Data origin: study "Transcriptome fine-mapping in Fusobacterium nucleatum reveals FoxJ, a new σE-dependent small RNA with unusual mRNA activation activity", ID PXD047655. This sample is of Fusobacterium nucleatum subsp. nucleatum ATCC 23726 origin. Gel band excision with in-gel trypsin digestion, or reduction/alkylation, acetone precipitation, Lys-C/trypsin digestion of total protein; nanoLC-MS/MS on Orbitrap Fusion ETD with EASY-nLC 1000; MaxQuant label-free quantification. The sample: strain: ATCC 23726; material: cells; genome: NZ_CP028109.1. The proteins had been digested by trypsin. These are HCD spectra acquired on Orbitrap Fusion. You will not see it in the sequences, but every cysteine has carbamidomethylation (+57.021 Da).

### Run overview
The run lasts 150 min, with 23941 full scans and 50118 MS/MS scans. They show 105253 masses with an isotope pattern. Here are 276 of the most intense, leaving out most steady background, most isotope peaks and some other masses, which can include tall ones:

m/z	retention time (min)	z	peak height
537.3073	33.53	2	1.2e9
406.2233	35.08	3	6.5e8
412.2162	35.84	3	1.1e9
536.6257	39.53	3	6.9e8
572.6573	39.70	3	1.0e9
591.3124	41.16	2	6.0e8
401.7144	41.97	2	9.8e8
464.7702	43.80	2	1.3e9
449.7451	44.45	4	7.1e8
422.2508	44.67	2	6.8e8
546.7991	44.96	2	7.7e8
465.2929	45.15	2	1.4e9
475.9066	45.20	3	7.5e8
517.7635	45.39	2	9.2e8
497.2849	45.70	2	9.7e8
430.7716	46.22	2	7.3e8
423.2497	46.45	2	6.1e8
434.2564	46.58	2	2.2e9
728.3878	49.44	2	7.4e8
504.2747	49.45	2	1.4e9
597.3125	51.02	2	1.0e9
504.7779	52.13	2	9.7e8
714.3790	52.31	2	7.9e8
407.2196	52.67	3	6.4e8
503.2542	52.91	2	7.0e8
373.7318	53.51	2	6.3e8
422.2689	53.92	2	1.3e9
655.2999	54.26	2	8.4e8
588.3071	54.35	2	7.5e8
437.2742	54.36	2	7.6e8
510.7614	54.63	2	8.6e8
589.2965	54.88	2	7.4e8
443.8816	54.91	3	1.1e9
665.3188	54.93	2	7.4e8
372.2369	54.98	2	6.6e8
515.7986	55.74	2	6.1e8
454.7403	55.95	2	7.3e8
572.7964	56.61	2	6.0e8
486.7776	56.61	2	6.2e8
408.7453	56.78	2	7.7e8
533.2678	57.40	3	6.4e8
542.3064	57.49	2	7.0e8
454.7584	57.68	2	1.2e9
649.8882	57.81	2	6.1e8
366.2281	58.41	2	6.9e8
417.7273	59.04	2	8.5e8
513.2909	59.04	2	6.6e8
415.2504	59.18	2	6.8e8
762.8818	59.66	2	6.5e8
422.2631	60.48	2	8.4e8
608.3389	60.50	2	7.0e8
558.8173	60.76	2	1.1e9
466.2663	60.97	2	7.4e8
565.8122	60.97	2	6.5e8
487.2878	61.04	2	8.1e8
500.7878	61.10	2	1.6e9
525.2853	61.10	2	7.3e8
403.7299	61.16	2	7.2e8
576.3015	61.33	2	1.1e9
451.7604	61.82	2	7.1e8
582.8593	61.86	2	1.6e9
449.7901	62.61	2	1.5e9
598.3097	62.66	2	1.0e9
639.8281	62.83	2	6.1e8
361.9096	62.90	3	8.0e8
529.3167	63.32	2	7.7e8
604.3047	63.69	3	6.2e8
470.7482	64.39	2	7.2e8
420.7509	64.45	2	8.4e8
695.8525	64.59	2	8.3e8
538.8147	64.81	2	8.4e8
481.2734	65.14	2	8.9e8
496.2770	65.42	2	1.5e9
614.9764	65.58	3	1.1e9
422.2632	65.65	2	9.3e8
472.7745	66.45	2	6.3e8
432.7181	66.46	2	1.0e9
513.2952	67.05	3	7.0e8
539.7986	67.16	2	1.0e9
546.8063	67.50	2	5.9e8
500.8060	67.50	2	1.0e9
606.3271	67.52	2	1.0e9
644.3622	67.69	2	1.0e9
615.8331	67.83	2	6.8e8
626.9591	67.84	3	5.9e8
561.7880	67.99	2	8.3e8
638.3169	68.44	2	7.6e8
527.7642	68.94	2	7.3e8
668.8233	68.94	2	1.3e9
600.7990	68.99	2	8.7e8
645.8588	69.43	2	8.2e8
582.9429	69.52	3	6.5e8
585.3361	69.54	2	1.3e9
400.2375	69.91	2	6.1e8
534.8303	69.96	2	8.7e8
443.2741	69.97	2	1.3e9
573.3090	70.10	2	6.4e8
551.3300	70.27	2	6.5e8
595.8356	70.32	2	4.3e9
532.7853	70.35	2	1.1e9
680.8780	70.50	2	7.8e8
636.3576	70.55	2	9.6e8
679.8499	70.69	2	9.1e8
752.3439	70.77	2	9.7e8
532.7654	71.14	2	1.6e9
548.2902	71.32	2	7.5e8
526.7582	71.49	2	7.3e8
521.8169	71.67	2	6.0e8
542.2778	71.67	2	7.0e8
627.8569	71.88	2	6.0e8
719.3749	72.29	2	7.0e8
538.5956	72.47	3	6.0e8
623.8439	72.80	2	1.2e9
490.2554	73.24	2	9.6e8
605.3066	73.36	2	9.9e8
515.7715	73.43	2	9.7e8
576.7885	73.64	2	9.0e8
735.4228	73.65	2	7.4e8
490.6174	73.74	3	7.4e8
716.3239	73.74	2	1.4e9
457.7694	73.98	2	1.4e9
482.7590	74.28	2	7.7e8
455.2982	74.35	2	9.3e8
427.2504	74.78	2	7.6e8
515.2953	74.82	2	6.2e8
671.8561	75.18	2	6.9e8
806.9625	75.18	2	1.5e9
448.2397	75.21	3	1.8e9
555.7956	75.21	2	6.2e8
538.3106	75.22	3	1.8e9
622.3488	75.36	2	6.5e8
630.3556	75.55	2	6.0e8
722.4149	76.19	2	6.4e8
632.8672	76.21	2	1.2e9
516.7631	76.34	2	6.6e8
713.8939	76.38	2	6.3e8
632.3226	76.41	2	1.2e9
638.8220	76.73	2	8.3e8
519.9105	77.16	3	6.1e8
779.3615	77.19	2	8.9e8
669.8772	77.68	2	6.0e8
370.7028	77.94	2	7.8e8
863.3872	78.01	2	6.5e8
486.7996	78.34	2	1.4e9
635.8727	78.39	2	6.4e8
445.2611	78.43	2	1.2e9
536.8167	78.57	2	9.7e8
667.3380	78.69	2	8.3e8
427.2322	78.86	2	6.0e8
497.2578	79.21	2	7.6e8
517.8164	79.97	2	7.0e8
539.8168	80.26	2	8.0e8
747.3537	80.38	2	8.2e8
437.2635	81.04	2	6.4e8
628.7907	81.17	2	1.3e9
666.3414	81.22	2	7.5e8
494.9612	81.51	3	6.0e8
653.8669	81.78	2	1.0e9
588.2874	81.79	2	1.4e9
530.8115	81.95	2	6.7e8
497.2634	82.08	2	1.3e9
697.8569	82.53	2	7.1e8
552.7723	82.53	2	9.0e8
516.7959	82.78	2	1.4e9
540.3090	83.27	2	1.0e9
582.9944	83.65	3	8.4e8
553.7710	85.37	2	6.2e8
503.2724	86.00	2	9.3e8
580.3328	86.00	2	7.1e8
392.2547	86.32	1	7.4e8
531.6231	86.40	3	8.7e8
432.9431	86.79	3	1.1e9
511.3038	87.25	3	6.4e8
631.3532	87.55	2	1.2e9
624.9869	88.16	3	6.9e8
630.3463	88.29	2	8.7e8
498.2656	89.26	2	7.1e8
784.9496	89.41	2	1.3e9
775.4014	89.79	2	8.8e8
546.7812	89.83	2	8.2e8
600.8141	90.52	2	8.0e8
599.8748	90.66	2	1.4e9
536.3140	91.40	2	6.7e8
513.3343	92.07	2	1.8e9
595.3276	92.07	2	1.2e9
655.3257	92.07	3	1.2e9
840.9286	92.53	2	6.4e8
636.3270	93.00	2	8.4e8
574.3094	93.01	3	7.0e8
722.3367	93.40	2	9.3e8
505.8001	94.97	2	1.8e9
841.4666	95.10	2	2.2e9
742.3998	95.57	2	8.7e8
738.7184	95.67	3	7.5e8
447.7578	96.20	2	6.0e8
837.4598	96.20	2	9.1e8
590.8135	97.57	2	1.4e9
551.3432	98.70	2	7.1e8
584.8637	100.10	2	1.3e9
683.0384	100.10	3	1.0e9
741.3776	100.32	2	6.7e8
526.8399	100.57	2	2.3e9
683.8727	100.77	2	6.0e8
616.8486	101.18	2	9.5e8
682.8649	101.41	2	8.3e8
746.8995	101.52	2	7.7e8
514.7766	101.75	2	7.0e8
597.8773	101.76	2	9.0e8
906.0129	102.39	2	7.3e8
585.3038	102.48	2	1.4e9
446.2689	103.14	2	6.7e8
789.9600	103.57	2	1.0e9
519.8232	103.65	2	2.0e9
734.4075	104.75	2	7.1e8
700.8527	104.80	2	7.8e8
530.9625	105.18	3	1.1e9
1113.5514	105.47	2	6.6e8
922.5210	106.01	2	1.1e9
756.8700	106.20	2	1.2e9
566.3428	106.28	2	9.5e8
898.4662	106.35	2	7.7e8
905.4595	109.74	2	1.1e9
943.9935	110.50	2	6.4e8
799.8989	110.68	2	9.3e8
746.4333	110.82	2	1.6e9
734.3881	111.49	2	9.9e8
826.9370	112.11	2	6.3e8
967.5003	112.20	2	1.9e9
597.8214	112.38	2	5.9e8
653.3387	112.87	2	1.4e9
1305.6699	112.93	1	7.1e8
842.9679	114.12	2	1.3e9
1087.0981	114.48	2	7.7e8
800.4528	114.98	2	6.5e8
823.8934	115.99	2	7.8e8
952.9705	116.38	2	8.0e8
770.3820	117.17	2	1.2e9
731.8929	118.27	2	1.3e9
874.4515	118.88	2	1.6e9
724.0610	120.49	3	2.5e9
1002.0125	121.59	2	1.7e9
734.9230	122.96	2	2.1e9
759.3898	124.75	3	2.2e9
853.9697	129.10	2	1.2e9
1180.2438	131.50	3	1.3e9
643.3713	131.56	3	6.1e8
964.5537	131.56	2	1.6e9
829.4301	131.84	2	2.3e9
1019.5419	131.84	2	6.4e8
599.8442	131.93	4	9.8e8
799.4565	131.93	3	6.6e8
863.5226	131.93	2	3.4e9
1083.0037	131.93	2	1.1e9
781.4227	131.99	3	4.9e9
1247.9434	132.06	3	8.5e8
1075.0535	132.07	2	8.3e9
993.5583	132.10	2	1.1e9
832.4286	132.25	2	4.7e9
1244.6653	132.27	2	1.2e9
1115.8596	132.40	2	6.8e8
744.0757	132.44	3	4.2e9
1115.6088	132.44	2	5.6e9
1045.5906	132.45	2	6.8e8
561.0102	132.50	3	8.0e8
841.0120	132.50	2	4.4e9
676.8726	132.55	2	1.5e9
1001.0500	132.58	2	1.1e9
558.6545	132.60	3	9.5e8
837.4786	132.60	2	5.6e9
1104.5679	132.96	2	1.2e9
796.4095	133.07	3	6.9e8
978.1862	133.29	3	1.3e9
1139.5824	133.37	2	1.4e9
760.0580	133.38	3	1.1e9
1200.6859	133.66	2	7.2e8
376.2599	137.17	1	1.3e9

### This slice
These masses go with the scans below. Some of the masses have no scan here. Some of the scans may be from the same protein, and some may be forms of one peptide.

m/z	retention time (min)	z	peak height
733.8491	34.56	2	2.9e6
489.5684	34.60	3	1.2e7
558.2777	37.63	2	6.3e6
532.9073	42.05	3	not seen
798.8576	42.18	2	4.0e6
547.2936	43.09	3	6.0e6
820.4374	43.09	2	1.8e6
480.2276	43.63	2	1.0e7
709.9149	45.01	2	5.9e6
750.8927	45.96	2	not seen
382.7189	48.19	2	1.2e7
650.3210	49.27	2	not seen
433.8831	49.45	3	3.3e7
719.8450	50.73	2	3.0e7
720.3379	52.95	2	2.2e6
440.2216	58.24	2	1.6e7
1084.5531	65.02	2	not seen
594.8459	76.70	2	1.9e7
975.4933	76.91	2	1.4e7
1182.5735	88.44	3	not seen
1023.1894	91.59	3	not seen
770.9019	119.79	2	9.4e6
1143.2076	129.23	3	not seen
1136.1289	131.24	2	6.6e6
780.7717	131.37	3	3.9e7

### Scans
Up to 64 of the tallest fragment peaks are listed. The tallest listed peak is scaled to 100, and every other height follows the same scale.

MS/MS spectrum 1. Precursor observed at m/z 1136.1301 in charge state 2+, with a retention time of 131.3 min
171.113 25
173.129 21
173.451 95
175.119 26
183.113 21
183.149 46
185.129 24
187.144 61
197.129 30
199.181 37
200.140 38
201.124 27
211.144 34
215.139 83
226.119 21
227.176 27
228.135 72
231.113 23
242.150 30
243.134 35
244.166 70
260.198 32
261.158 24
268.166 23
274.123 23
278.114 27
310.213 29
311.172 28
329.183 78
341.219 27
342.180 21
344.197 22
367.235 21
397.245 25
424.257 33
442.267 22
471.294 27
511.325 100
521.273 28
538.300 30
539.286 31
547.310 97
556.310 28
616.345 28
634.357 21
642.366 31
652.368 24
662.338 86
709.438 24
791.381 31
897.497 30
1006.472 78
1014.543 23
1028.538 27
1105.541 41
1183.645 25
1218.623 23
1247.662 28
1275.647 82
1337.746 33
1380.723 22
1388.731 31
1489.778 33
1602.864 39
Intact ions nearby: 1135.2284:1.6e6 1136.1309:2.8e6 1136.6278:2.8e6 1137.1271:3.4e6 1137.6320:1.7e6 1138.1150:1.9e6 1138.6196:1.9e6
Assigned peaks: {"internal LG": 171.113, "a2+": 187.144, "b2-H2O+": 197.129, "internal IL-CO": 199.181, "internal LN-CO": 200.140, "b2+": 215.139, "internal IL": 227.176, "internal LN": 228.135, "internal EL": 243.134, "y2+": 260.198, "b3-H2O+": 311.172, "b3+": 329.183, "internal LNL": 341.219, "internal NLGG": 342.180, "b4-H2O+": 424.257, "b4+": 442.267, "b6-H2O+": 538.300, "b6-NH3+": 539.286, "y5+": 547.310, "b6+": 556.310, "b7-NH3+": 652.368, "y6+": 662.338, "y7+": 791.381, "y9+": 1006.472, "y10+": 1105.541, "y11+": 1218.623, "y12+": 1275.647, "y13+": 1388.731, "y14+": 1489.778, "y15+": 1602.864}
Top hit: TLNLGGILTLGLVSQEN(deam)GTELK
Match confidence: very high, 99%

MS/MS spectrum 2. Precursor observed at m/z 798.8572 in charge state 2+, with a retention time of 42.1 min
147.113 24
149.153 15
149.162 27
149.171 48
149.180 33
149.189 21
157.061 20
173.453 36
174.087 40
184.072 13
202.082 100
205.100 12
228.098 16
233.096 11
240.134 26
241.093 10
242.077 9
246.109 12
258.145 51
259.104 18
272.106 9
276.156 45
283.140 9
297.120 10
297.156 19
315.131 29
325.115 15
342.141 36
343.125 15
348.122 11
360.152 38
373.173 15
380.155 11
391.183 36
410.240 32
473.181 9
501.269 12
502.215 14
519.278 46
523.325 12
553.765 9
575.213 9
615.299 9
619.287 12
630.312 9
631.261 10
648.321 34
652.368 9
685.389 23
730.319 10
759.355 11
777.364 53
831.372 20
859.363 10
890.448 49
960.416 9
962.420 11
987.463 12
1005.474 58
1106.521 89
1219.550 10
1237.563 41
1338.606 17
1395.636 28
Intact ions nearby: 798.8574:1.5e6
Assigned peaks: {"y1+": 147.113, "a2+": 174.087, "b2-H2O+": 184.072, "b2+": 202.082, "internal TM-CO": 205.100, "internal SGT-H2O": 228.098, "internal TM": 233.096, "b3-H2O+": 241.093, "b3-NH3+": 242.077, "internal SGT": 246.109, "y2-H2O+": 258.145, "b3+": 259.104, "y2+": 276.156, "b4-H2O+": 342.141, "b4-NH3+": 343.125, "internal MTD": 348.122, "b4+": 360.152, "y3-H2O+": 373.173, "y3+": 391.183, "b5-H2O+": 473.181, "y4-H2O+": 501.269, "internal EEKD": 502.215, "y4+": 519.278, "y9++": 553.765, "b6-NH3+": 575.213, "y10++": 619.287, "y5-H2O+": 630.312, "y5+": 648.321, "y6-H2O+": 759.355, "y6+": 777.364, "y7+": 890.448, "y8-H2O+": 987.463, "y8+": 1005.474, "y9+": 1106.521, "y10-H2O+": 1219.550, "y10+": 1237.563, "y11+": 1338.606, "y12+": 1395.636}
Top hit: NSGTMTDIEEKDEK
Match confidence: very high, 99%

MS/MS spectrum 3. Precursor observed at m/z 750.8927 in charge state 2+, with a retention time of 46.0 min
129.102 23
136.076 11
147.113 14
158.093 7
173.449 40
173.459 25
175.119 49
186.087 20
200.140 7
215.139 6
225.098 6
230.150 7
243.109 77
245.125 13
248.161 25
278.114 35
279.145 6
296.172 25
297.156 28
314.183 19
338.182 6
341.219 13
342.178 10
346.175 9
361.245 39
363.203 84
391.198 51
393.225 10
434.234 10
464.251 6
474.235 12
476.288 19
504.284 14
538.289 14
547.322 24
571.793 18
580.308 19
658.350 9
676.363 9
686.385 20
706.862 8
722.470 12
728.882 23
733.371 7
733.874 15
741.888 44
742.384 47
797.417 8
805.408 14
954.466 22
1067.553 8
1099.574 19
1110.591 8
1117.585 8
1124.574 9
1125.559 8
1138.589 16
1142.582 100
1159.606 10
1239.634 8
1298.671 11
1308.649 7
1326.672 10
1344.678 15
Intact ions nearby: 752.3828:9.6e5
Assigned peaks: {"a2+": 158.093, "y1+": 175.119, "b2+": 186.087, "b3-H2O+": 225.098, "b3+": 243.109, "y2-NH3+": 245.125, "a4+": 314.183, "b4+": 342.178, "y3-NH3+": 346.175, "y3+": 363.203, "y4+": 434.234, "y5+": 547.322, "y10-NH3++": 571.793, "y10++": 580.308, "y12++": 658.350, "y6+": 676.363, "y13-NH3++": 706.862, "parent-H2O++": 741.888, "parent-NH3++": 742.384, "y7+": 805.408, "b9+": 954.466, "b10+": 1067.553, "a11+": 1110.591, "b11+": 1138.589, "y10-NH3+": 1142.582, "y10+": 1159.606, "b12+": 1239.634, "y12-NH3+": 1298.671, "b13-H2O+": 1308.649, "b13+": 1326.672}
Top hit: ANGVPTREEIATSR
Match confidence: very high, 99%

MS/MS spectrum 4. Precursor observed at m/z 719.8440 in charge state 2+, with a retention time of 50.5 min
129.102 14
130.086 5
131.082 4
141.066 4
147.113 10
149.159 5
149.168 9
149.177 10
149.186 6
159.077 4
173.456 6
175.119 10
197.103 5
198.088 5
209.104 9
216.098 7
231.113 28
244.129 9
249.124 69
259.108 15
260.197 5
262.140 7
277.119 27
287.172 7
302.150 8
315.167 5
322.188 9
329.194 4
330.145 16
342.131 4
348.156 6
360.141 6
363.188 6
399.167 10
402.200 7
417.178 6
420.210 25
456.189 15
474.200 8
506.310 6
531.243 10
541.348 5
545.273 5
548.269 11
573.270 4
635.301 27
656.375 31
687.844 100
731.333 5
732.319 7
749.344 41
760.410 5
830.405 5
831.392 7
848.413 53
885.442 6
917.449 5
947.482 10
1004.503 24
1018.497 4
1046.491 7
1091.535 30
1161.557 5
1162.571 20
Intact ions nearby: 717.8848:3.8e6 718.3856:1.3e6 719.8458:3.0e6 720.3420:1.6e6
Assigned peaks: {"y1-H2O+": 129.102, "y1-NH3+": 130.086, "internal AS-CO": 131.082, "internal AS-H2O": 141.066, "y1+": 147.113, "internal AS": 159.077, "internal SQ-H2O": 198.088, "internal SQ": 216.098, "y2-H2O+": 244.129, "a2+": 249.124, "b2-H2O+": 259.108, "y2+": 262.140, "b2+": 277.119, "internal ASGV": 315.167, "b3-H2O+": 330.145, "b3+": 348.156, "y3+": 363.188, "y4-H2O+": 402.200, "b4-H2O+": 417.178, "y4+": 420.210, "b5-H2O+": 474.200, "y5-NH3+": 531.243, "y5+": 548.269, "b6-H2O+": 573.270, "y6+": 635.301, "y7-H2O+": 731.333, "y7-NH3+": 732.319, "y7+": 749.344, "y8-H2O+": 830.405, "y8-NH3+": 831.392, "y8+": 848.413, "y9+": 947.482, "y10+": 1004.503, "y11+": 1091.535, "y12+": 1162.571}
Top hit: EFASGVVNSQGTDK
Match confidence: very high, 99%

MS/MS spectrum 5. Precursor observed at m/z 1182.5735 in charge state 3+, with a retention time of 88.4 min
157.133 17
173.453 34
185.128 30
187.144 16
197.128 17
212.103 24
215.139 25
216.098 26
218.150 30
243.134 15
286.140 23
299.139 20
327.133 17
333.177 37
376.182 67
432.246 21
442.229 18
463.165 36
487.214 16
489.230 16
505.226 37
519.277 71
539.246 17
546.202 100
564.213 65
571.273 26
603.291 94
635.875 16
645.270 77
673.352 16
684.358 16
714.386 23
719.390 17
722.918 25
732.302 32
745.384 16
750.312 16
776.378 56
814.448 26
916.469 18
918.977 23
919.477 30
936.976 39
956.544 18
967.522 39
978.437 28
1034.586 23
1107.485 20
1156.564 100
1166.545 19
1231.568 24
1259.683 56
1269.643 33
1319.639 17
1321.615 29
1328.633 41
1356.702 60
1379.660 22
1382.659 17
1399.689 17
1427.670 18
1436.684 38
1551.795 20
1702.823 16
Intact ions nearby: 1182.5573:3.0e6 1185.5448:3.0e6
Assigned peaks: {"a2+": 157.133, "b2+": 185.128, "y4+": 376.182, "b5-H2O+": 442.229, "y5-H2O+": 487.214, "y5+": 505.226, "b7+": 673.352, "y8+": 776.378, "y10+": 978.437, "y11+": 1107.485, "b13+": 1269.643, "b25-NH3++": 1319.639, "y13+": 1321.615}
Top hit: LASSTNVNTPNIGM(ox)YTDKSTITLESDGTIEGGDK
Match confidence: high, 90%

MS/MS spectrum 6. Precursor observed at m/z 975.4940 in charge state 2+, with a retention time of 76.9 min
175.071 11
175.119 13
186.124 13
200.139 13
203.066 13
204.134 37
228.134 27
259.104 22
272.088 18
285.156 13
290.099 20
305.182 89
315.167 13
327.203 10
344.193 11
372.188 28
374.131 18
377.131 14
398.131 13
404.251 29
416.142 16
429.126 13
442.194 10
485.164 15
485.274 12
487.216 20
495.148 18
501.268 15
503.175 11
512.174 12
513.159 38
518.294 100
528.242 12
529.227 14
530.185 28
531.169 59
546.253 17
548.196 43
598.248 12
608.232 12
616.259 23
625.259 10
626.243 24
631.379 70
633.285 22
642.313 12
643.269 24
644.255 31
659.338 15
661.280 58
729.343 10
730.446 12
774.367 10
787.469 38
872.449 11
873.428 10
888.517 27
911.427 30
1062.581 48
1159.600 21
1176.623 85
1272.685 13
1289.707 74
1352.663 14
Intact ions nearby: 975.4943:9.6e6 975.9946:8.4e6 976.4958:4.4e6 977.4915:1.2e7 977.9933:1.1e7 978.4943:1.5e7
Assigned peaks: {"b2+": 175.071, "y2-H2O+": 186.124, "internal NI-CO": 200.139, "internal SD": 203.066, "y2+": 204.134, "internal NI": 228.134, "internal SGN": 259.104, "b3-H2O+": 272.088, "internal GNI": 285.156, "b3+": 290.099, "y3+": 305.182, "internal INS": 315.167, "internal VIN": 327.203, "internal SGNI": 372.188, "internal DSGN": 374.131, "b4+": 377.131, "y4+": 404.251, "b5-H2O+": 416.142, "y5-NH3+": 501.268, "y5+": 518.294, "b6-H2O+": 530.185, "b6-NH3+": 531.169, "b6+": 548.196, "y6+": 631.379, "a7+": 633.285, "b7-H2O+": 643.269, "b7-NH3+": 644.255, "b7+": 661.280, "y7+": 730.446, "b8+": 774.367, "y8+": 787.469, "y9+": 888.517, "y11+": 1062.581, "y12-NH3+": 1159.600, "y12+": 1176.623, "y13-NH3+": 1272.685, "y13+": 1289.707}
Top hit: SSDSGNIINSSTGVINVTGK
Match confidence: very high, 99%

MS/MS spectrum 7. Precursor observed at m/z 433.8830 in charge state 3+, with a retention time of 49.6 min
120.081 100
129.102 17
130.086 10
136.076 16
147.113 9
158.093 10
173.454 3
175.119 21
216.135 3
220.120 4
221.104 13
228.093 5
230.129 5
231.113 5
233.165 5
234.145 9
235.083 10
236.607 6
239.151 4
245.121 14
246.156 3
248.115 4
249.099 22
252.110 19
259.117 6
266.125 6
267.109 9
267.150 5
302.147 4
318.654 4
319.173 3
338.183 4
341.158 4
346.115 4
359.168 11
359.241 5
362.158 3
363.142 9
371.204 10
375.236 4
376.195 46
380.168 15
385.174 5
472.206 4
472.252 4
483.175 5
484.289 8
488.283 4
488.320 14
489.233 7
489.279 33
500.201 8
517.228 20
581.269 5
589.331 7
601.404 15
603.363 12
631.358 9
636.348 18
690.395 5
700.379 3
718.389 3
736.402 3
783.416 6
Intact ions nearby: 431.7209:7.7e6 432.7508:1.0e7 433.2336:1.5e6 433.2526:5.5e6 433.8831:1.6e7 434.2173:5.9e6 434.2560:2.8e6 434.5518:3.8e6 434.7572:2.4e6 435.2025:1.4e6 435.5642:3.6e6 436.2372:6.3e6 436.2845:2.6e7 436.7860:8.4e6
Assigned peaks: {"imm(F)": 120.081, "y1-NH3+": 158.093, "y1+": 175.119, "b2-NH3+": 235.083, "y2-NH3+": 245.121, "b2+": 252.110, "b4++": 259.117, "internal HQ": 266.125, "y3-NH3+": 302.147, "y3+": 319.173, "y4-NH3+": 359.168, "b3-H2O+": 362.158, "b3-NH3+": 363.142, "y4+": 376.195, "b3+": 380.168, "y5-NH3+": 472.252, "a4+": 489.233, "y5+": 489.279, "b4-NH3+": 500.201, "b4+": 517.228, "y6+": 636.348, "y7+": 783.416}
Top hit: NHQHFFIGGSR
Match confidence: very high, 99%

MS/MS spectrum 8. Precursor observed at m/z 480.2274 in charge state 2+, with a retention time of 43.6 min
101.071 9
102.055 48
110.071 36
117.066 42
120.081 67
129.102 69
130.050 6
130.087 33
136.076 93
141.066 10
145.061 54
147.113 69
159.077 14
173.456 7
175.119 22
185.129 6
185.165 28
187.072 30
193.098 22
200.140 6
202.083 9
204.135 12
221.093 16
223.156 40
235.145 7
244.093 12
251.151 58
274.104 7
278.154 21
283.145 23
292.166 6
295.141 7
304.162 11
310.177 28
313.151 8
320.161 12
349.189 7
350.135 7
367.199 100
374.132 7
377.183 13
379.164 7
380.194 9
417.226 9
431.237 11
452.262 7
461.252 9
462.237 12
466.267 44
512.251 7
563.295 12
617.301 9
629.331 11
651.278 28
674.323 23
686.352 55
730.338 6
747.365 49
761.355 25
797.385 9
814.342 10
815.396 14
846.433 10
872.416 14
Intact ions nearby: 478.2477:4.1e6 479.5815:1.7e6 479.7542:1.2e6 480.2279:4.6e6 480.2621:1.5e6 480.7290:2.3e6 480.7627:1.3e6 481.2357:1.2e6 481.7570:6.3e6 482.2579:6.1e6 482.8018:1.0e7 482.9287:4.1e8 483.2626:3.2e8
Assigned peaks: {"imm(E)": 102.055, "a2+": 117.066, "y1-H2O+": 129.102, "y1-NH3+": 130.087, "imm(Y)": 136.076, "b2+": 145.061, "y1+": 147.113, "internal GEG": 244.093, "b3+": 274.104, "y2-H2O+": 292.166, "y2+": 310.177, "internal GYV": 320.161, "y3-H2O+": 349.189, "internal EGY": 350.135, "y3+": 367.199, "internal GYVG": 377.183, "y4+": 466.267, "y5+": 629.331, "y6+": 686.352, "y7-H2O+": 797.385, "y7+": 815.396, "y8+": 872.416}
Top hit: SGEGYVGYK
Match confidence: very high, 99%
Likely also present: HLPSQLSGGEQQR (3+), giving y1+ 175.119, b2+ 251.151, y3+ 431.237, b5+ 563.295, y5+ 617.301, y6+ 674.323, y7+ 761.355

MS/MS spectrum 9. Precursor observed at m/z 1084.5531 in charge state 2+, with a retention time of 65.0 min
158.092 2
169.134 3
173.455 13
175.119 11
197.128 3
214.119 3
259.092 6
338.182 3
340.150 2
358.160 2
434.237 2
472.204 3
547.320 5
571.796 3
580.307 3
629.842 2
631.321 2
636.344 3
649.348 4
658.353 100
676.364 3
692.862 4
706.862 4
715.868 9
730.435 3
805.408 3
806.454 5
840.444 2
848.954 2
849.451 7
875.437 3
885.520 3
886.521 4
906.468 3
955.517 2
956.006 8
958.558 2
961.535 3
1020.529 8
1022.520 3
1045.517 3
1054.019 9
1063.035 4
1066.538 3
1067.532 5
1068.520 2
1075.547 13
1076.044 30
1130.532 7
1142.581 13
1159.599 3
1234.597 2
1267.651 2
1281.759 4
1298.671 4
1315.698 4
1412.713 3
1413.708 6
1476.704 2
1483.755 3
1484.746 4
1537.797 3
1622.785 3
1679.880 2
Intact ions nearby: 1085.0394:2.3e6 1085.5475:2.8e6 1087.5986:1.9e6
Relative to scan 3, the neutral mass is about 667.32 Da heavier. Shared peaks include that scan's y1+, y4+, y5+, y6+, y7+, y10+, y10++ and y12++.
Assigned peaks: {"y1-NH3+": 158.092, "internal PV-CO": 169.134, "y1+": 175.119, "internal PV": 197.128, "internal VN": 214.119, "b2+": 259.092, "b3-H2O+": 340.150, "b3+": 358.160, "y4+": 434.237, "b4+": 472.204, "y5+": 547.320, "y10-NH3++": 571.796, "y10++": 580.307, "y11++": 629.842, "y12-H2O++": 649.348, "y12++": 658.353, "y6+": 676.364, "y13-NH3++": 706.862, "y7+": 805.408, "y16-NH3++": 840.444, "y16++": 848.954, "y18++": 955.517, "parent-H2O++": 1075.547, "parent-NH3++": 1076.044, "y10-NH3+": 1142.581, "y10+": 1159.599, "y12-NH3+": 1298.671, "y12+": 1315.698, "y13-NH3+": 1412.713, "y14-NH3+": 1483.755, "y14-NH3+ isotope": 1484.746, "y16-NH3+": 1679.880}
Top hit: EEVNPVANGVPTREEIATSR
Match confidence: very high, 99%

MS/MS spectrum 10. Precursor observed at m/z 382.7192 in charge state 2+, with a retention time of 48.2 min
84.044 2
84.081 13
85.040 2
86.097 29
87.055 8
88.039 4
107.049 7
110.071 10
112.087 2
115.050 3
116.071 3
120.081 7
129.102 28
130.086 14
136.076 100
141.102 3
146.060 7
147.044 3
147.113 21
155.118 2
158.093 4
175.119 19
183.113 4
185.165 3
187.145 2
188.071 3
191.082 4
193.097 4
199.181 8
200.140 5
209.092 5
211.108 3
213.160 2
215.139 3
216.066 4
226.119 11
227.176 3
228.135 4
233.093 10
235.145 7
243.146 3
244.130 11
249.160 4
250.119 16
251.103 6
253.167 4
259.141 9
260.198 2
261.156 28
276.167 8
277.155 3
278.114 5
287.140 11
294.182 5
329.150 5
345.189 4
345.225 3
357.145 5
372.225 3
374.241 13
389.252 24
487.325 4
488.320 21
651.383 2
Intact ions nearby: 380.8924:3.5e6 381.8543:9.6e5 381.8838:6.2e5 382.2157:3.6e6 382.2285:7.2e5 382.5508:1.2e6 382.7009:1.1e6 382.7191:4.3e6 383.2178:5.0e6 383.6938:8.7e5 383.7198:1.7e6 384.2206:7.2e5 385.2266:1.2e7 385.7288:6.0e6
Assigned peaks: {"imm(K-NH3)": 84.081, "imm(L/I)": 86.097, "imm(N)": 87.055, "y1-H2O+": 129.102, "y1-NH3+": 130.086, "imm(Y)": 136.076, "y1+": 147.113, "a2+": 193.097, "a3+": 250.119, "y2+": 260.198, "b3+": 278.114, "y3+": 374.241, "y4+": 487.325}
Top hit: GYGINLK
Match confidence: very low, 10%
Close rivals: GYGLNLK, very low, 10%; LYNGGIK, very low, 5%

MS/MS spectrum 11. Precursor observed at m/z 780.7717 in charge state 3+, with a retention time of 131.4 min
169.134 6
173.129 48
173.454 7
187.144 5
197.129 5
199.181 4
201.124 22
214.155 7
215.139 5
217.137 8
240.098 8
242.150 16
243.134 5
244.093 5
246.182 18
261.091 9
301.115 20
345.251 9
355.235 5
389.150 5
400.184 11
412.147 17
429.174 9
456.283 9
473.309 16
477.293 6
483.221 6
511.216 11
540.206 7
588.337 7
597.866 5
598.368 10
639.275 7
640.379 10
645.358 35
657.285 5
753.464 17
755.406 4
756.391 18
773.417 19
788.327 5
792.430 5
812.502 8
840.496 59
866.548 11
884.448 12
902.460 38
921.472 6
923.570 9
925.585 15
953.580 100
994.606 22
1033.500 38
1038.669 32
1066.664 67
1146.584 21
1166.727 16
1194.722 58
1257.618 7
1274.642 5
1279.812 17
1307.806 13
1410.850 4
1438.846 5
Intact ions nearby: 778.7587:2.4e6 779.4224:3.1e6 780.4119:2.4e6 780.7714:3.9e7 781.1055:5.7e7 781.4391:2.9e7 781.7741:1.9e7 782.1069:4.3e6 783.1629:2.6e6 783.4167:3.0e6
Assigned peaks: {"y3++": 173.129, "b2+": 201.124, "internal IQ-CO": 214.155, "internal LE-CO": 215.139, "internal IQ": 242.150, "internal LE": 243.134, "internal DQ": 244.093, "y2+": 246.182, "internal ME": 261.091, "internal QGD": 301.115, "y3+": 345.251, "internal LIQ": 355.235, "internal MEQ": 389.150, "internal GDQV": 400.184, "internal QGDQ": 429.174, "y4-NH3+": 456.283, "y4+": 473.309, "b9++": 477.293, "y5+": 588.337, "b11++": 597.866, "b6+": 598.368, "y6+": 645.358, "y7-H2O+": 755.406, "y7-NH3+": 756.391, "y7+": 773.417, "a8+": 812.502, "b8+": 840.496, "y8-H2O+": 884.448, "y8+": 902.460, "a9+": 925.585, "b9+": 953.580, "y9+": 1033.500, "a10+": 1038.669, "b10+": 1066.664, "y10+": 1146.584, "a11+": 1166.727, "b11+": 1194.722, "y11-NH3+": 1257.618, "y11+": 1274.642, "a12+": 1279.812, "b12+": 1307.806, "a13+": 1410.850, "b13+": 1438.846}
Top hit: SLAGLRLELIQLMEQGDQVVK
Match confidence: high, 95%

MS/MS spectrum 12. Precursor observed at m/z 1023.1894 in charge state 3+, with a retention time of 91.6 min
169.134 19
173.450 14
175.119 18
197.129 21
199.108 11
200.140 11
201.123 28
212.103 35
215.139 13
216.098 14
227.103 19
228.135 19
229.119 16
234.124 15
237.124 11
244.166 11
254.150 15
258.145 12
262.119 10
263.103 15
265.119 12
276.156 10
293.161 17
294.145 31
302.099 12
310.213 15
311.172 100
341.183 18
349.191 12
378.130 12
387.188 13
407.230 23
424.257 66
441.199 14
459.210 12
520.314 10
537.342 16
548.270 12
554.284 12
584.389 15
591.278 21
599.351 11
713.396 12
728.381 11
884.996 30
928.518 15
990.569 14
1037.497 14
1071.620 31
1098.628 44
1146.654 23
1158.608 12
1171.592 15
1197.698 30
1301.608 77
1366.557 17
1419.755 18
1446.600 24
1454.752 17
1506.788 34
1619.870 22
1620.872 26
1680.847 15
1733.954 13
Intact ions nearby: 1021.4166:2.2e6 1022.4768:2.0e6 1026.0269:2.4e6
Assigned peaks: {"y2+": 244.166, "y3-NH3+": 341.183, "y6+": 599.351, "y7+": 713.396, "y11+": 1171.592, "y14+": 1454.752, "y16+": 1680.847}
Top hit: ANLNGYGIASTQPVPEPSVETEVNAGINPK with an M+1 precursor
Match confidence: low, 50%
Close rivals: ANLN(deam)GYGIASTQPVPEPSVETEVNAGINPK, very low, 5%

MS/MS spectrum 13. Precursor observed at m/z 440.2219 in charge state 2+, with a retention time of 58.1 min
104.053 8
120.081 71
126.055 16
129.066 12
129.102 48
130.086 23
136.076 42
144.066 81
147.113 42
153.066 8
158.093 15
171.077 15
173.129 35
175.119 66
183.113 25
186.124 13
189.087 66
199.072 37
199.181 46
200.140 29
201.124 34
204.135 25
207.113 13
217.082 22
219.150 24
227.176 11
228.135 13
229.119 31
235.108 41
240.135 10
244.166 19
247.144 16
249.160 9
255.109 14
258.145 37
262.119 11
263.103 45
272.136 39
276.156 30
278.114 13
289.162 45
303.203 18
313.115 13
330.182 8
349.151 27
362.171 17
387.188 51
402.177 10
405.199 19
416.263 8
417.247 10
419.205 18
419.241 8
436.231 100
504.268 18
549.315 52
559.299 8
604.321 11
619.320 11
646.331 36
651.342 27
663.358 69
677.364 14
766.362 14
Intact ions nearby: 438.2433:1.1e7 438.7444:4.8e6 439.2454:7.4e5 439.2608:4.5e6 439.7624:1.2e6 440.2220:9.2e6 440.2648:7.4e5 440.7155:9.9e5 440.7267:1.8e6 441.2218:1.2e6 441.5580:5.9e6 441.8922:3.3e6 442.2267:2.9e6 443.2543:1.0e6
Assigned peaks: {"imm(F)": 120.081, "y1-NH3+": 158.093, "y1+": 175.119, "a2+": 189.087, "b2-H2O+": 199.072, "b2+": 217.082, "y2-NH3+": 272.136, "y2+": 289.162, "b3-H2O+": 313.115, "y3-NH3+": 419.205, "y3+": 436.231, "y4+": 549.315, "y5-NH3+": 646.331, "y5+": 663.358}
Top hit: DTNLFNR
Match confidence: very high, 99%

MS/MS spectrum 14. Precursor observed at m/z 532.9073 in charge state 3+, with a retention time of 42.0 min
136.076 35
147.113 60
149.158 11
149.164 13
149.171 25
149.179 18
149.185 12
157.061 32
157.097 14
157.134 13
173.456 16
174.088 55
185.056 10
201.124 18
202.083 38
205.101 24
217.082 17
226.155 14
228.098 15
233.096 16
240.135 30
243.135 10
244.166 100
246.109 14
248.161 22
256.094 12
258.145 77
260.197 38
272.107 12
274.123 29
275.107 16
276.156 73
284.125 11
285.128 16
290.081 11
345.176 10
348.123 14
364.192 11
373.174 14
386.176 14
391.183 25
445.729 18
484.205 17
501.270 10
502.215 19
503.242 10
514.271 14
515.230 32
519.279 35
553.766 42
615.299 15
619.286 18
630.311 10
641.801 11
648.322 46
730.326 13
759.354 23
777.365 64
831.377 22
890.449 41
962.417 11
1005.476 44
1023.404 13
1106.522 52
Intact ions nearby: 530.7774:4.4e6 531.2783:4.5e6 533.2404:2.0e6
The same neutral mass as scan 2, at another charge and at about the same time. Recurring here: scan 2's y4+, y5+, y6+, y7+, y8+, y9+, y9++ and y10++.
Assigned peaks: {"y1+": 147.113, "a2+": 174.088, "b2-NH3+": 185.056, "b2+": 202.083, "internal TM-CO": 205.101, "internal TD": 217.082, "internal SGT-H2O": 228.098, "internal TM": 233.096, "internal IE": 243.135, "internal SGT": 246.109, "y2-H2O+": 258.145, "y2+": 276.156, "internal MTD": 348.123, "y3-H2O+": 373.174, "y3+": 391.183, "y7++": 445.729, "y4-H2O+": 501.270, "internal EEKD": 502.215, "y8++": 503.242, "y4+": 519.279, "y9++": 553.766, "y10++": 619.286, "y5-H2O+": 630.311, "y5+": 648.322, "y6-H2O+": 759.354, "y6+": 777.365, "y7+": 890.449, "y8+": 1005.476, "y9+": 1106.522}
Top hit: NSGTMTDIEEKDEK
Match confidence: very high, 99%

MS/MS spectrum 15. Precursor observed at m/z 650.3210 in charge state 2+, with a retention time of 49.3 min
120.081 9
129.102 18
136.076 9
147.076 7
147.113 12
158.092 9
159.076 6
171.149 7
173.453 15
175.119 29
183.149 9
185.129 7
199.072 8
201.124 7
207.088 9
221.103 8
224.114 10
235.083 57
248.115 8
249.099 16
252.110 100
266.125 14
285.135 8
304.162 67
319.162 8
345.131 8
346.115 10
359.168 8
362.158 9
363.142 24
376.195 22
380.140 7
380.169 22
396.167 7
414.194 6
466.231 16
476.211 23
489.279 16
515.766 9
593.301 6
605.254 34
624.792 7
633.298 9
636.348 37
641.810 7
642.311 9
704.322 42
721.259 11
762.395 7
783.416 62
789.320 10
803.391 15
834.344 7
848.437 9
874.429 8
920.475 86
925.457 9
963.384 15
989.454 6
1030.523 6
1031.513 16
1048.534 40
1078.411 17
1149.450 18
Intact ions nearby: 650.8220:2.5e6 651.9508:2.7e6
The same neutral mass as scan 7, in a different charge state and at about the same time. The peaks in common include scan 7's b2+, b3+, y1+, y4+, y5+, y6+ and y7+.
Assigned peaks: {"imm(F)": 120.081, "y1-NH3+": 158.092, "y1+": 175.119, "a2+": 224.114, "b2-NH3+": 235.083, "b2+": 252.110, "internal HQ": 266.125, "internal HF": 285.135, "y4-NH3+": 359.168, "b3-H2O+": 362.158, "b3-NH3+": 363.142, "y4+": 376.195, "b3+": 380.169, "y5+": 489.279, "y9-H2O++": 515.766, "y10++": 593.301, "y6+": 636.348, "parent-NH3++": 641.810, "parent-NH3++ isotope": 642.311, "y7+": 783.416, "y8+": 920.475, "y9-H2O+": 1030.523, "y9-NH3+": 1031.513, "y9+": 1048.534}
Top hit: NHQHFFIGGSR
Match confidence: very high, 99%

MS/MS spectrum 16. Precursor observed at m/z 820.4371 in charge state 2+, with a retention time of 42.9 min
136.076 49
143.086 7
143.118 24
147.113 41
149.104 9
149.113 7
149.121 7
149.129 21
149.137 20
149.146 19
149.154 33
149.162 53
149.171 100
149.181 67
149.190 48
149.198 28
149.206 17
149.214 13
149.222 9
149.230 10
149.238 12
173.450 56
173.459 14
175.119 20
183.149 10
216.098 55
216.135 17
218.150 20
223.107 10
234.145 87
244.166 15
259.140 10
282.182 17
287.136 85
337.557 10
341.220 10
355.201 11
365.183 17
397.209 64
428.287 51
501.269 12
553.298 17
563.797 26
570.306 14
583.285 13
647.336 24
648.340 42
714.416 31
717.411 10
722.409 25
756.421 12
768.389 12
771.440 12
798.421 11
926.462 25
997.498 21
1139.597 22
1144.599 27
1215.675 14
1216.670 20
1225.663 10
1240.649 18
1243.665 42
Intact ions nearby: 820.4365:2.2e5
Assigned peaks: {"imm(Y)": 136.076, "y1+": 147.113, "b2+": 216.098, "y2-H2O+": 216.135, "y2+": 234.145, "internal TK(me)": 244.166, "a3+": 259.140, "b3+": 287.136, "y3+": 397.209, "internal AITK(me)": 428.287, "b5+": 501.269, "y5+": 553.298, "b13-H2O++": 563.797, "y12++": 570.306, "b7+": 714.416, "y8+": 768.389, "b8+": 771.440, "y10+": 926.462, "y11+": 997.498, "y12+": 1139.597, "b13+": 1144.599, "a14+": 1215.675, "a14+ isotope": 1216.670, "b14-H2O+": 1225.663, "y13+": 1240.649, "b14+": 1243.665}
Top hit: TNAITK(me)AGTGGTGVYSK
Match confidence: high, 90%

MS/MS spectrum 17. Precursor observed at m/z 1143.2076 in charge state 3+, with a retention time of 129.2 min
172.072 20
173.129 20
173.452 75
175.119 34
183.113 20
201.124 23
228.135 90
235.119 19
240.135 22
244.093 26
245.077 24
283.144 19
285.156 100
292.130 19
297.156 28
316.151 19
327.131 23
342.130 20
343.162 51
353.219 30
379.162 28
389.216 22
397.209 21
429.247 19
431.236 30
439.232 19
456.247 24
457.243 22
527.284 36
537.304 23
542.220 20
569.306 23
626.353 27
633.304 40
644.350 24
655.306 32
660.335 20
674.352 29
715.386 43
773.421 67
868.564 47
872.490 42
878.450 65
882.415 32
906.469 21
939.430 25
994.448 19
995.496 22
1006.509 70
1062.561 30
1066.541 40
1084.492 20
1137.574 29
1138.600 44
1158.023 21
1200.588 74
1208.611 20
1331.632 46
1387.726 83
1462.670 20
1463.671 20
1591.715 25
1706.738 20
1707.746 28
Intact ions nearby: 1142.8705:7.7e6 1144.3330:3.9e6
Assigned peaks: {"y1+": 175.119, "b2+": 228.135, "b3+": 285.156, "internal ESV": 316.151, "y3+": 431.236, "b6+": 569.306, "y5+": 644.350, "y6+": 715.386, "y7+": 878.450, "y8+": 1006.509, "y10+": 1200.588, "y11+": 1331.632, "y12+": 1462.670, "y12+ isotope": 1463.671, "y13+": 1591.715, "y14+": 1706.738, "y14+ isotope": 1707.746}
Top hit: LNGIGNNESVLFYQATDEMMGHQYANVQQR
Match confidence: high, 90%

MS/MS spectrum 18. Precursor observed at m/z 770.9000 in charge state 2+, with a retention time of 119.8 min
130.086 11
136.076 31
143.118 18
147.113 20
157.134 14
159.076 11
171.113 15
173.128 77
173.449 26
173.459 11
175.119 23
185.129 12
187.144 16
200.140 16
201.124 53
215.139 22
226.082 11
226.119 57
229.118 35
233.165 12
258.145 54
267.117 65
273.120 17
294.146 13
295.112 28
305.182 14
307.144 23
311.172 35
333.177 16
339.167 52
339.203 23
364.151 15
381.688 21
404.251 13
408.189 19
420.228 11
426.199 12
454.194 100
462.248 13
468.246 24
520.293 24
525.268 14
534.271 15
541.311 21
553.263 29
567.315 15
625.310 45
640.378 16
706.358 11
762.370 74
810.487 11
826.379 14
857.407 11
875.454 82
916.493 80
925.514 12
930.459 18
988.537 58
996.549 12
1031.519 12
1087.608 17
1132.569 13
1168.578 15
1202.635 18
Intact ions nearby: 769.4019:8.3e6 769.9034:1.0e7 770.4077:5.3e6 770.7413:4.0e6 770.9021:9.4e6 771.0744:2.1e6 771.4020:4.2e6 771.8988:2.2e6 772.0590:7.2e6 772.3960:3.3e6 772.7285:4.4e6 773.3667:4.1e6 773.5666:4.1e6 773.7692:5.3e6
Assigned peaks: {"imm(Y)": 136.076, "y1+": 175.119, "b2+": 226.082, "a3+": 311.172, "b3+": 339.167, "a4+": 426.199, "b4+": 454.194, "y3+": 462.248, "a5+": 525.268, "b5+": 553.263, "y4+": 625.310, "y5+": 762.370, "y6+": 875.454, "b8+": 916.493, "y7+": 988.537, "y8+": 1087.608, "y9+": 1202.635}
Top hit: (pyro)-QNIDVILHYTWR
Match confidence: very high, 99%
Likely also present: SIGLLDIYENLCK (2+), giving y1+ 147.113, b2+ 201.124, b3+ 258.145, y2+ 307.144, y3+ 420.228, y4+ 534.271, y6+ 826.379

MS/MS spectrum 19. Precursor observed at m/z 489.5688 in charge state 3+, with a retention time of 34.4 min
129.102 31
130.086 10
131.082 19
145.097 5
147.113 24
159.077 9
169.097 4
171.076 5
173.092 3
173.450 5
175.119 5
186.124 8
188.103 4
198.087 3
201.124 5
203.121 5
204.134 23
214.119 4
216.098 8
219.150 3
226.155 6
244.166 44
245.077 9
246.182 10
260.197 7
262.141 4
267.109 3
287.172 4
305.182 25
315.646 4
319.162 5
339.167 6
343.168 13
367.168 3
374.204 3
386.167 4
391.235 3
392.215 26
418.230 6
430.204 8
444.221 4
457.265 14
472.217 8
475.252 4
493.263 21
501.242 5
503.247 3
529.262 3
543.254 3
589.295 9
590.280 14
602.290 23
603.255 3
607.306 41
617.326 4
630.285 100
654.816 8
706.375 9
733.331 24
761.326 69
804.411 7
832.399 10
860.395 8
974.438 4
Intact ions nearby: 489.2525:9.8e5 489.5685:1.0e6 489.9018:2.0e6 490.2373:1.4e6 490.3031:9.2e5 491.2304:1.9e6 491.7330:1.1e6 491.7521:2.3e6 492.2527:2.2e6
Assigned peaks: {"y1-H2O+": 129.102, "y1-NH3+": 130.086, "a2+": 131.082, "y1+": 147.113, "b2+": 159.077, "y2-H2O+": 186.124, "internal NT-CO": 188.103, "internal NT-H2O": 198.087, "y2+": 204.134, "internal VN": 214.119, "internal NT": 216.098, "y3-H2O+": 287.172, "y3+": 305.182, "b6++": 315.646, "y4-H2O+": 374.204, "y4+": 392.215, "b4+": 430.204, "internal DRAE": 472.217, "y5-H2O+": 475.252, "y5+": 493.263, "b5+": 501.242, "y6-H2O+": 589.295, "y6-NH3+": 590.280, "a6+": 602.290, "y6+": 607.306, "b6+": 630.285, "y12++": 654.816, "y7+": 706.375, "a7+": 733.331, "b7+": 761.326, "a8+": 832.399, "b8+": 860.395, "b9+": 974.438}
Top hit: SADRAEMVNTSTGK
Match confidence: very high, 99%

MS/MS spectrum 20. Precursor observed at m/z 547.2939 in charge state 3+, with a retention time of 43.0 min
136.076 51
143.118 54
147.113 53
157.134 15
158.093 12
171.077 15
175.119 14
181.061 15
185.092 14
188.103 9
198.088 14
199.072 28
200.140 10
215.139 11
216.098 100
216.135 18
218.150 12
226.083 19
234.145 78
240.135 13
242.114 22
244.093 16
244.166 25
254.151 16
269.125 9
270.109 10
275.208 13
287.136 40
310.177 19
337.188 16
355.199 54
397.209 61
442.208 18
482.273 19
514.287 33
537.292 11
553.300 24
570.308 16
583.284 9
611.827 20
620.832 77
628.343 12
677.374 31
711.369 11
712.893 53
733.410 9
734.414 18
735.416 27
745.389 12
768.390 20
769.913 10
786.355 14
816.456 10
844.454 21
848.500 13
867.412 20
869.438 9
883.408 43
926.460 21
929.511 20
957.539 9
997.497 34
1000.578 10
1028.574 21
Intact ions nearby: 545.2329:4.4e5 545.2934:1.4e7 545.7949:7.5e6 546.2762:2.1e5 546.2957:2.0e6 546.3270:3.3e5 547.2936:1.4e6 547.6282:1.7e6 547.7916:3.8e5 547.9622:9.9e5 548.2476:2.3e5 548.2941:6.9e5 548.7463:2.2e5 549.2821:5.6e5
Same neutral mass as scan 16, in a different charge state and at about the same time. Shared peaks include scan 16's y1+, y2+, y3+, y5+, y8+, y10+, y11+ and y12++.
Assigned peaks: {"imm(Y)": 136.076, "y1+": 147.113, "a2+": 188.103, "b2-H2O+": 198.088, "b2-NH3+": 199.072, "internal IT": 215.139, "b2+": 216.098, "y2-H2O+": 216.135, "y2+": 234.145, "internal TK(me)": 244.166, "b3-H2O+": 269.125, "b3-NH3+": 270.109, "b3+": 287.136, "y3+": 397.209, "y5+": 553.300, "y12++": 570.308, "y13-H2O++": 611.827, "y13++": 620.832, "y14++": 677.374, "y7+": 711.369, "y15++": 712.893, "y8+": 768.390, "y16++": 769.913, "y9+": 869.438, "y10+": 926.460, "b10+": 929.511, "y11+": 997.497}
Top hit: TNAITK(me)AGTGGTGVYSK
Match confidence: high, 90%

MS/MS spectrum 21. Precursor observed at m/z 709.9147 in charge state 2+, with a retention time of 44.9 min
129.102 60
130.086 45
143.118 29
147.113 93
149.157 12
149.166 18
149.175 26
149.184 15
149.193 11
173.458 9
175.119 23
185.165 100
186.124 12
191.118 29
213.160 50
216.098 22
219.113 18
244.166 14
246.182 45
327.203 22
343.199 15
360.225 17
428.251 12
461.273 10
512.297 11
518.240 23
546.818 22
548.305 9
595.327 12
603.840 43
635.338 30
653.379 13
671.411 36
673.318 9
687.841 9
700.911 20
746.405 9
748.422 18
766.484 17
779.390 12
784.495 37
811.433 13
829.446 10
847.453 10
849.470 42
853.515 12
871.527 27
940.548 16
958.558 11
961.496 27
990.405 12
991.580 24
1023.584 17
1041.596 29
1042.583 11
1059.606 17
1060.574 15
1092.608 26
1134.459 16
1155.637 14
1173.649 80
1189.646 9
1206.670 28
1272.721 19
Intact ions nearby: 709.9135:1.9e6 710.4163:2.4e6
Assigned peaks: {"y1-H2O+": 129.102, "y1-NH3+": 130.086, "y1+": 147.113, "a2+": 185.165, "b2+": 213.160, "internal NT": 216.098, "internal TK(me)": 244.166, "y2+": 246.182, "b3+": 327.203, "y3-NH3+": 343.199, "y3+": 360.225, "b4+": 428.251, "y4+": 461.273, "y10++": 546.818, "y5+": 548.305, "y11-NH3++": 595.327, "y11++": 603.840, "y6+": 635.338, "y12++": 653.379, "b6+": 671.411, "parent-H2O++": 700.911, "y7+": 748.422, "b7-H2O+": 766.484, "b7+": 784.495, "y8+": 849.470, "b8-H2O+": 853.515, "b8+": 871.527, "b9-H2O+": 940.548, "b9+": 958.558, "y9+": 991.580, "b10-H2O+": 1041.596, "b10-NH3+": 1042.583, "b10+": 1059.606, "b11-H2O+": 1155.637, "b11+": 1173.649, "y11-NH3+": 1189.646, "y11+": 1206.670, "b12+": 1272.721}
Top hit: LVNTK(me)TISSTNVK
Match confidence: high, 90%

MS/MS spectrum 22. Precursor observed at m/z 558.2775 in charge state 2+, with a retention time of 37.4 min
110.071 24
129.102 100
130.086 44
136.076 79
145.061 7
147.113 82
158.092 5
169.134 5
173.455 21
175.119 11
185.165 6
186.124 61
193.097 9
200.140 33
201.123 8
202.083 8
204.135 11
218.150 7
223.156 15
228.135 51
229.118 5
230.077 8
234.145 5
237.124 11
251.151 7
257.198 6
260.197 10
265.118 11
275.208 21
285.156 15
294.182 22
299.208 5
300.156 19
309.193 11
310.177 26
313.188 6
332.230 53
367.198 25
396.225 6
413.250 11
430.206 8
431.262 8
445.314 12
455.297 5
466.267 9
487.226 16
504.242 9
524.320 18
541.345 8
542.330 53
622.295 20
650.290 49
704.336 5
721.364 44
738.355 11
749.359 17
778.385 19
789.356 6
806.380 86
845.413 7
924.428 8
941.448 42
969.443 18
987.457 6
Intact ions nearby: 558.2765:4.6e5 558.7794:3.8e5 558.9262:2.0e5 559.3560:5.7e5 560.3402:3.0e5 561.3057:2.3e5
Against scan 8, this peptide measures about 156.10 Da heavier. The peaks in common include that scan's y1+, y2+, y3+ and y4+. Shifted by that mass: that scan's b3+ to 430.206 (b4+ here).
Assigned peaks: {"y1-H2O+": 129.102, "y1-NH3+": 130.086, "imm(Y)": 136.076, "y1+": 147.113, "y2+": 310.177, "y3+": 367.198, "b4+": 430.206, "y4+": 466.267, "b5+": 487.226, "a6+": 622.295, "b6+": 650.290, "a7+": 721.364, "b7+": 749.359, "a8+": 778.385, "b8-NH3+": 789.356, "b8+": 806.380, "a9+": 941.448, "b9+": 969.443}
Top hit: RSGEGYVGYK
Match confidence: very high, 99%

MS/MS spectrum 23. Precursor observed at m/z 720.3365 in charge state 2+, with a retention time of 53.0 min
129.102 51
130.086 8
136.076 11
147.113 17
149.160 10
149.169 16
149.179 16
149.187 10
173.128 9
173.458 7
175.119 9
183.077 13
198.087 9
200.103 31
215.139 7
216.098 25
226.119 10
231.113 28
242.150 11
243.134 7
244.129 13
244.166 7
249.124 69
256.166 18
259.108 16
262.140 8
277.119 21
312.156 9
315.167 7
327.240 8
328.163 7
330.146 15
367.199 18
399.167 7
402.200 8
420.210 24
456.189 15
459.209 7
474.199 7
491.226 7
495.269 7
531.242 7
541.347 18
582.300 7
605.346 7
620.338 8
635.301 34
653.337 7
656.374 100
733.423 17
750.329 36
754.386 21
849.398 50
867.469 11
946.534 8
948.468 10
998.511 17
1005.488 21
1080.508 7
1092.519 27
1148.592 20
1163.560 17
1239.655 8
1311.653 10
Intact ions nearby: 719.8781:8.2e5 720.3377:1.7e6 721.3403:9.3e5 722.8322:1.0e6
Compared with scan 4, the neutral mass is about 0.98 Da heavier. Shared peaks include scan 4's b2+, y1+, y2+, y4+ and y6+. Moved by the same mass: that scan's y7+ to 750.329, y8+ to 849.398, y9+ to 948.468, y10+ to 1005.488, y11+ to 1092.519.
Assigned peaks: {"y1-H2O+": 129.102, "y1-NH3+": 130.086, "y1+": 147.113, "internal ASG-H2O": 198.087, "internal ASG": 216.098, "y2-H2O+": 244.129, "a2+": 249.124, "internal GVV": 256.166, "b2-H2O+": 259.108, "y2+": 262.140, "b2+": 277.119, "internal ASGV": 315.167, "b3-H2O+": 330.146, "y4-H2O+": 402.200, "y4+": 420.210, "b5-H2O+": 474.199, "y5-NH3+": 531.242, "y6+": 635.301, "y7+": 750.329, "y8+": 849.398, "y9+": 948.468, "y10+": 1005.488, "y11+": 1092.519, "y12+": 1163.560}
Top hit: EFASGVVN(deam)SQGTDK
Match confidence: very high, 99%

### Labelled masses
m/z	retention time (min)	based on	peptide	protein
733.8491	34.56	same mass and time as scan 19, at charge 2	SADRAEMVNTSTGK	Autotransporter domain-containing protein (A0ABM6TPN3)
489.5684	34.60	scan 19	SADRAEMVNTSTGK	Autotransporter domain-containing protein (A0ABM6TPN3)
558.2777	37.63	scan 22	RSGEGYVGYK	Autotransporter domain-containing protein (A0ABM6TPN3)
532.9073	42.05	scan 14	NSGTMTDIEEKDEK	Autotransporter domain-containing protein (A0ABM6TPN3)
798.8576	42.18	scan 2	NSGTMTDIEEKDEK	Autotransporter domain-containing protein (A0ABM6TPN3)
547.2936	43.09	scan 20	TNAITK(me)AGTGGTGVYSK	a variant or close relative of Autotransporter domain-containing protein (A0ABM6TPN3)
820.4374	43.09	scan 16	TNAITK(me)AGTGGTGVYSK	a variant or close relative of Autotransporter domain-containing protein (A0ABM6TPN3)
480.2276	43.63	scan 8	SGEGYVGYK	Autotransporter domain-containing protein (A0ABM6TPN3)
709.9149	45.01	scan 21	LVNTK(me)TISSTNVK	Autotransporter domain-containing protein (A0ABM6TPN3)
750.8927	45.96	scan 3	ANGVPTREEIATSR	Autotransporter domain-containing protein (A0ABM6TPN3)
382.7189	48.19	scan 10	GYGINLK (only a guess)	a variant or close relative of Autotransporter domain-containing protein (A0ABM6TPN3), if the peptide is right
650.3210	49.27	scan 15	NHQHFFIGGSR	Autotransporter domain-containing protein (A0ABM6TPN3)
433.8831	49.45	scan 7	NHQHFFIGGSR	Autotransporter domain-containing protein (A0ABM6TPN3)
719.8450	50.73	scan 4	EFASGVVNSQGTDK	Autotransporter domain-containing protein (A0ABM6TPN3)
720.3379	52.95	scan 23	EFASGVVN(deam)SQGTDK	Autotransporter domain-containing protein (A0ABM6TPN3)
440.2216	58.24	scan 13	DTNLFNR	Autotransporter domain-containing protein (A0ABM6TPN3)
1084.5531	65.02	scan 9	EEVNPVANGVPTREEIATSR	Autotransporter domain-containing protein (A0ABM6TPN3)
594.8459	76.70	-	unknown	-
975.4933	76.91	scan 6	SSDSGNIINSSTGVINVTGK	a variant or close relative of Autotransporter domain-containing protein (A0ABM6TPN3)
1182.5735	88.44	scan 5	LASSTNVNTPNIGM(ox)YTDKSTITLESDGTIEGGDK	a variant or close relative of Autotransporter domain-containing protein (A0ABM6TPN3)
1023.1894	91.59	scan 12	ANLNGYGIASTQPVPEPSVETEVNAGINPK with an M+1 precursor (uncertain)	Autotransporter domain-containing protein (A0ABM6TPN3), if the peptide is right
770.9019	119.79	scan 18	(pyro)-QNIDVILHYTWR	Autotransporter domain-containing protein (A0ABM6TPN3)
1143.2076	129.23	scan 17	LNGIGNNESVLFYQATDEMMGHQYANVQQR	a variant or close relative of Autotransporter domain-containing protein (A0ABM6TPN3)
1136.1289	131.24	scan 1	TLNLGGILTLGLVSQEN(deam)GTELK	Autotransporter domain-containing protein (A0ABM6TPN3)
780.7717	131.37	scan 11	SLAGLRLELIQLMEQGDQVVK	Autotransporter domain-containing protein (A0ABM6TPN3)

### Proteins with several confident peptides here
- Scans 1, 2, 3, 4, 5, 6, 7, 8, 9, 11, 13, 14, 15, 16, 17, 18, 19, 20, 21, 22 and 23: 17 peptides of Autotransporter domain-containing protein (C7Y58_04335, A0ABM6TPN3) or of its close relatives. Scans 10 and 12 may belong here too.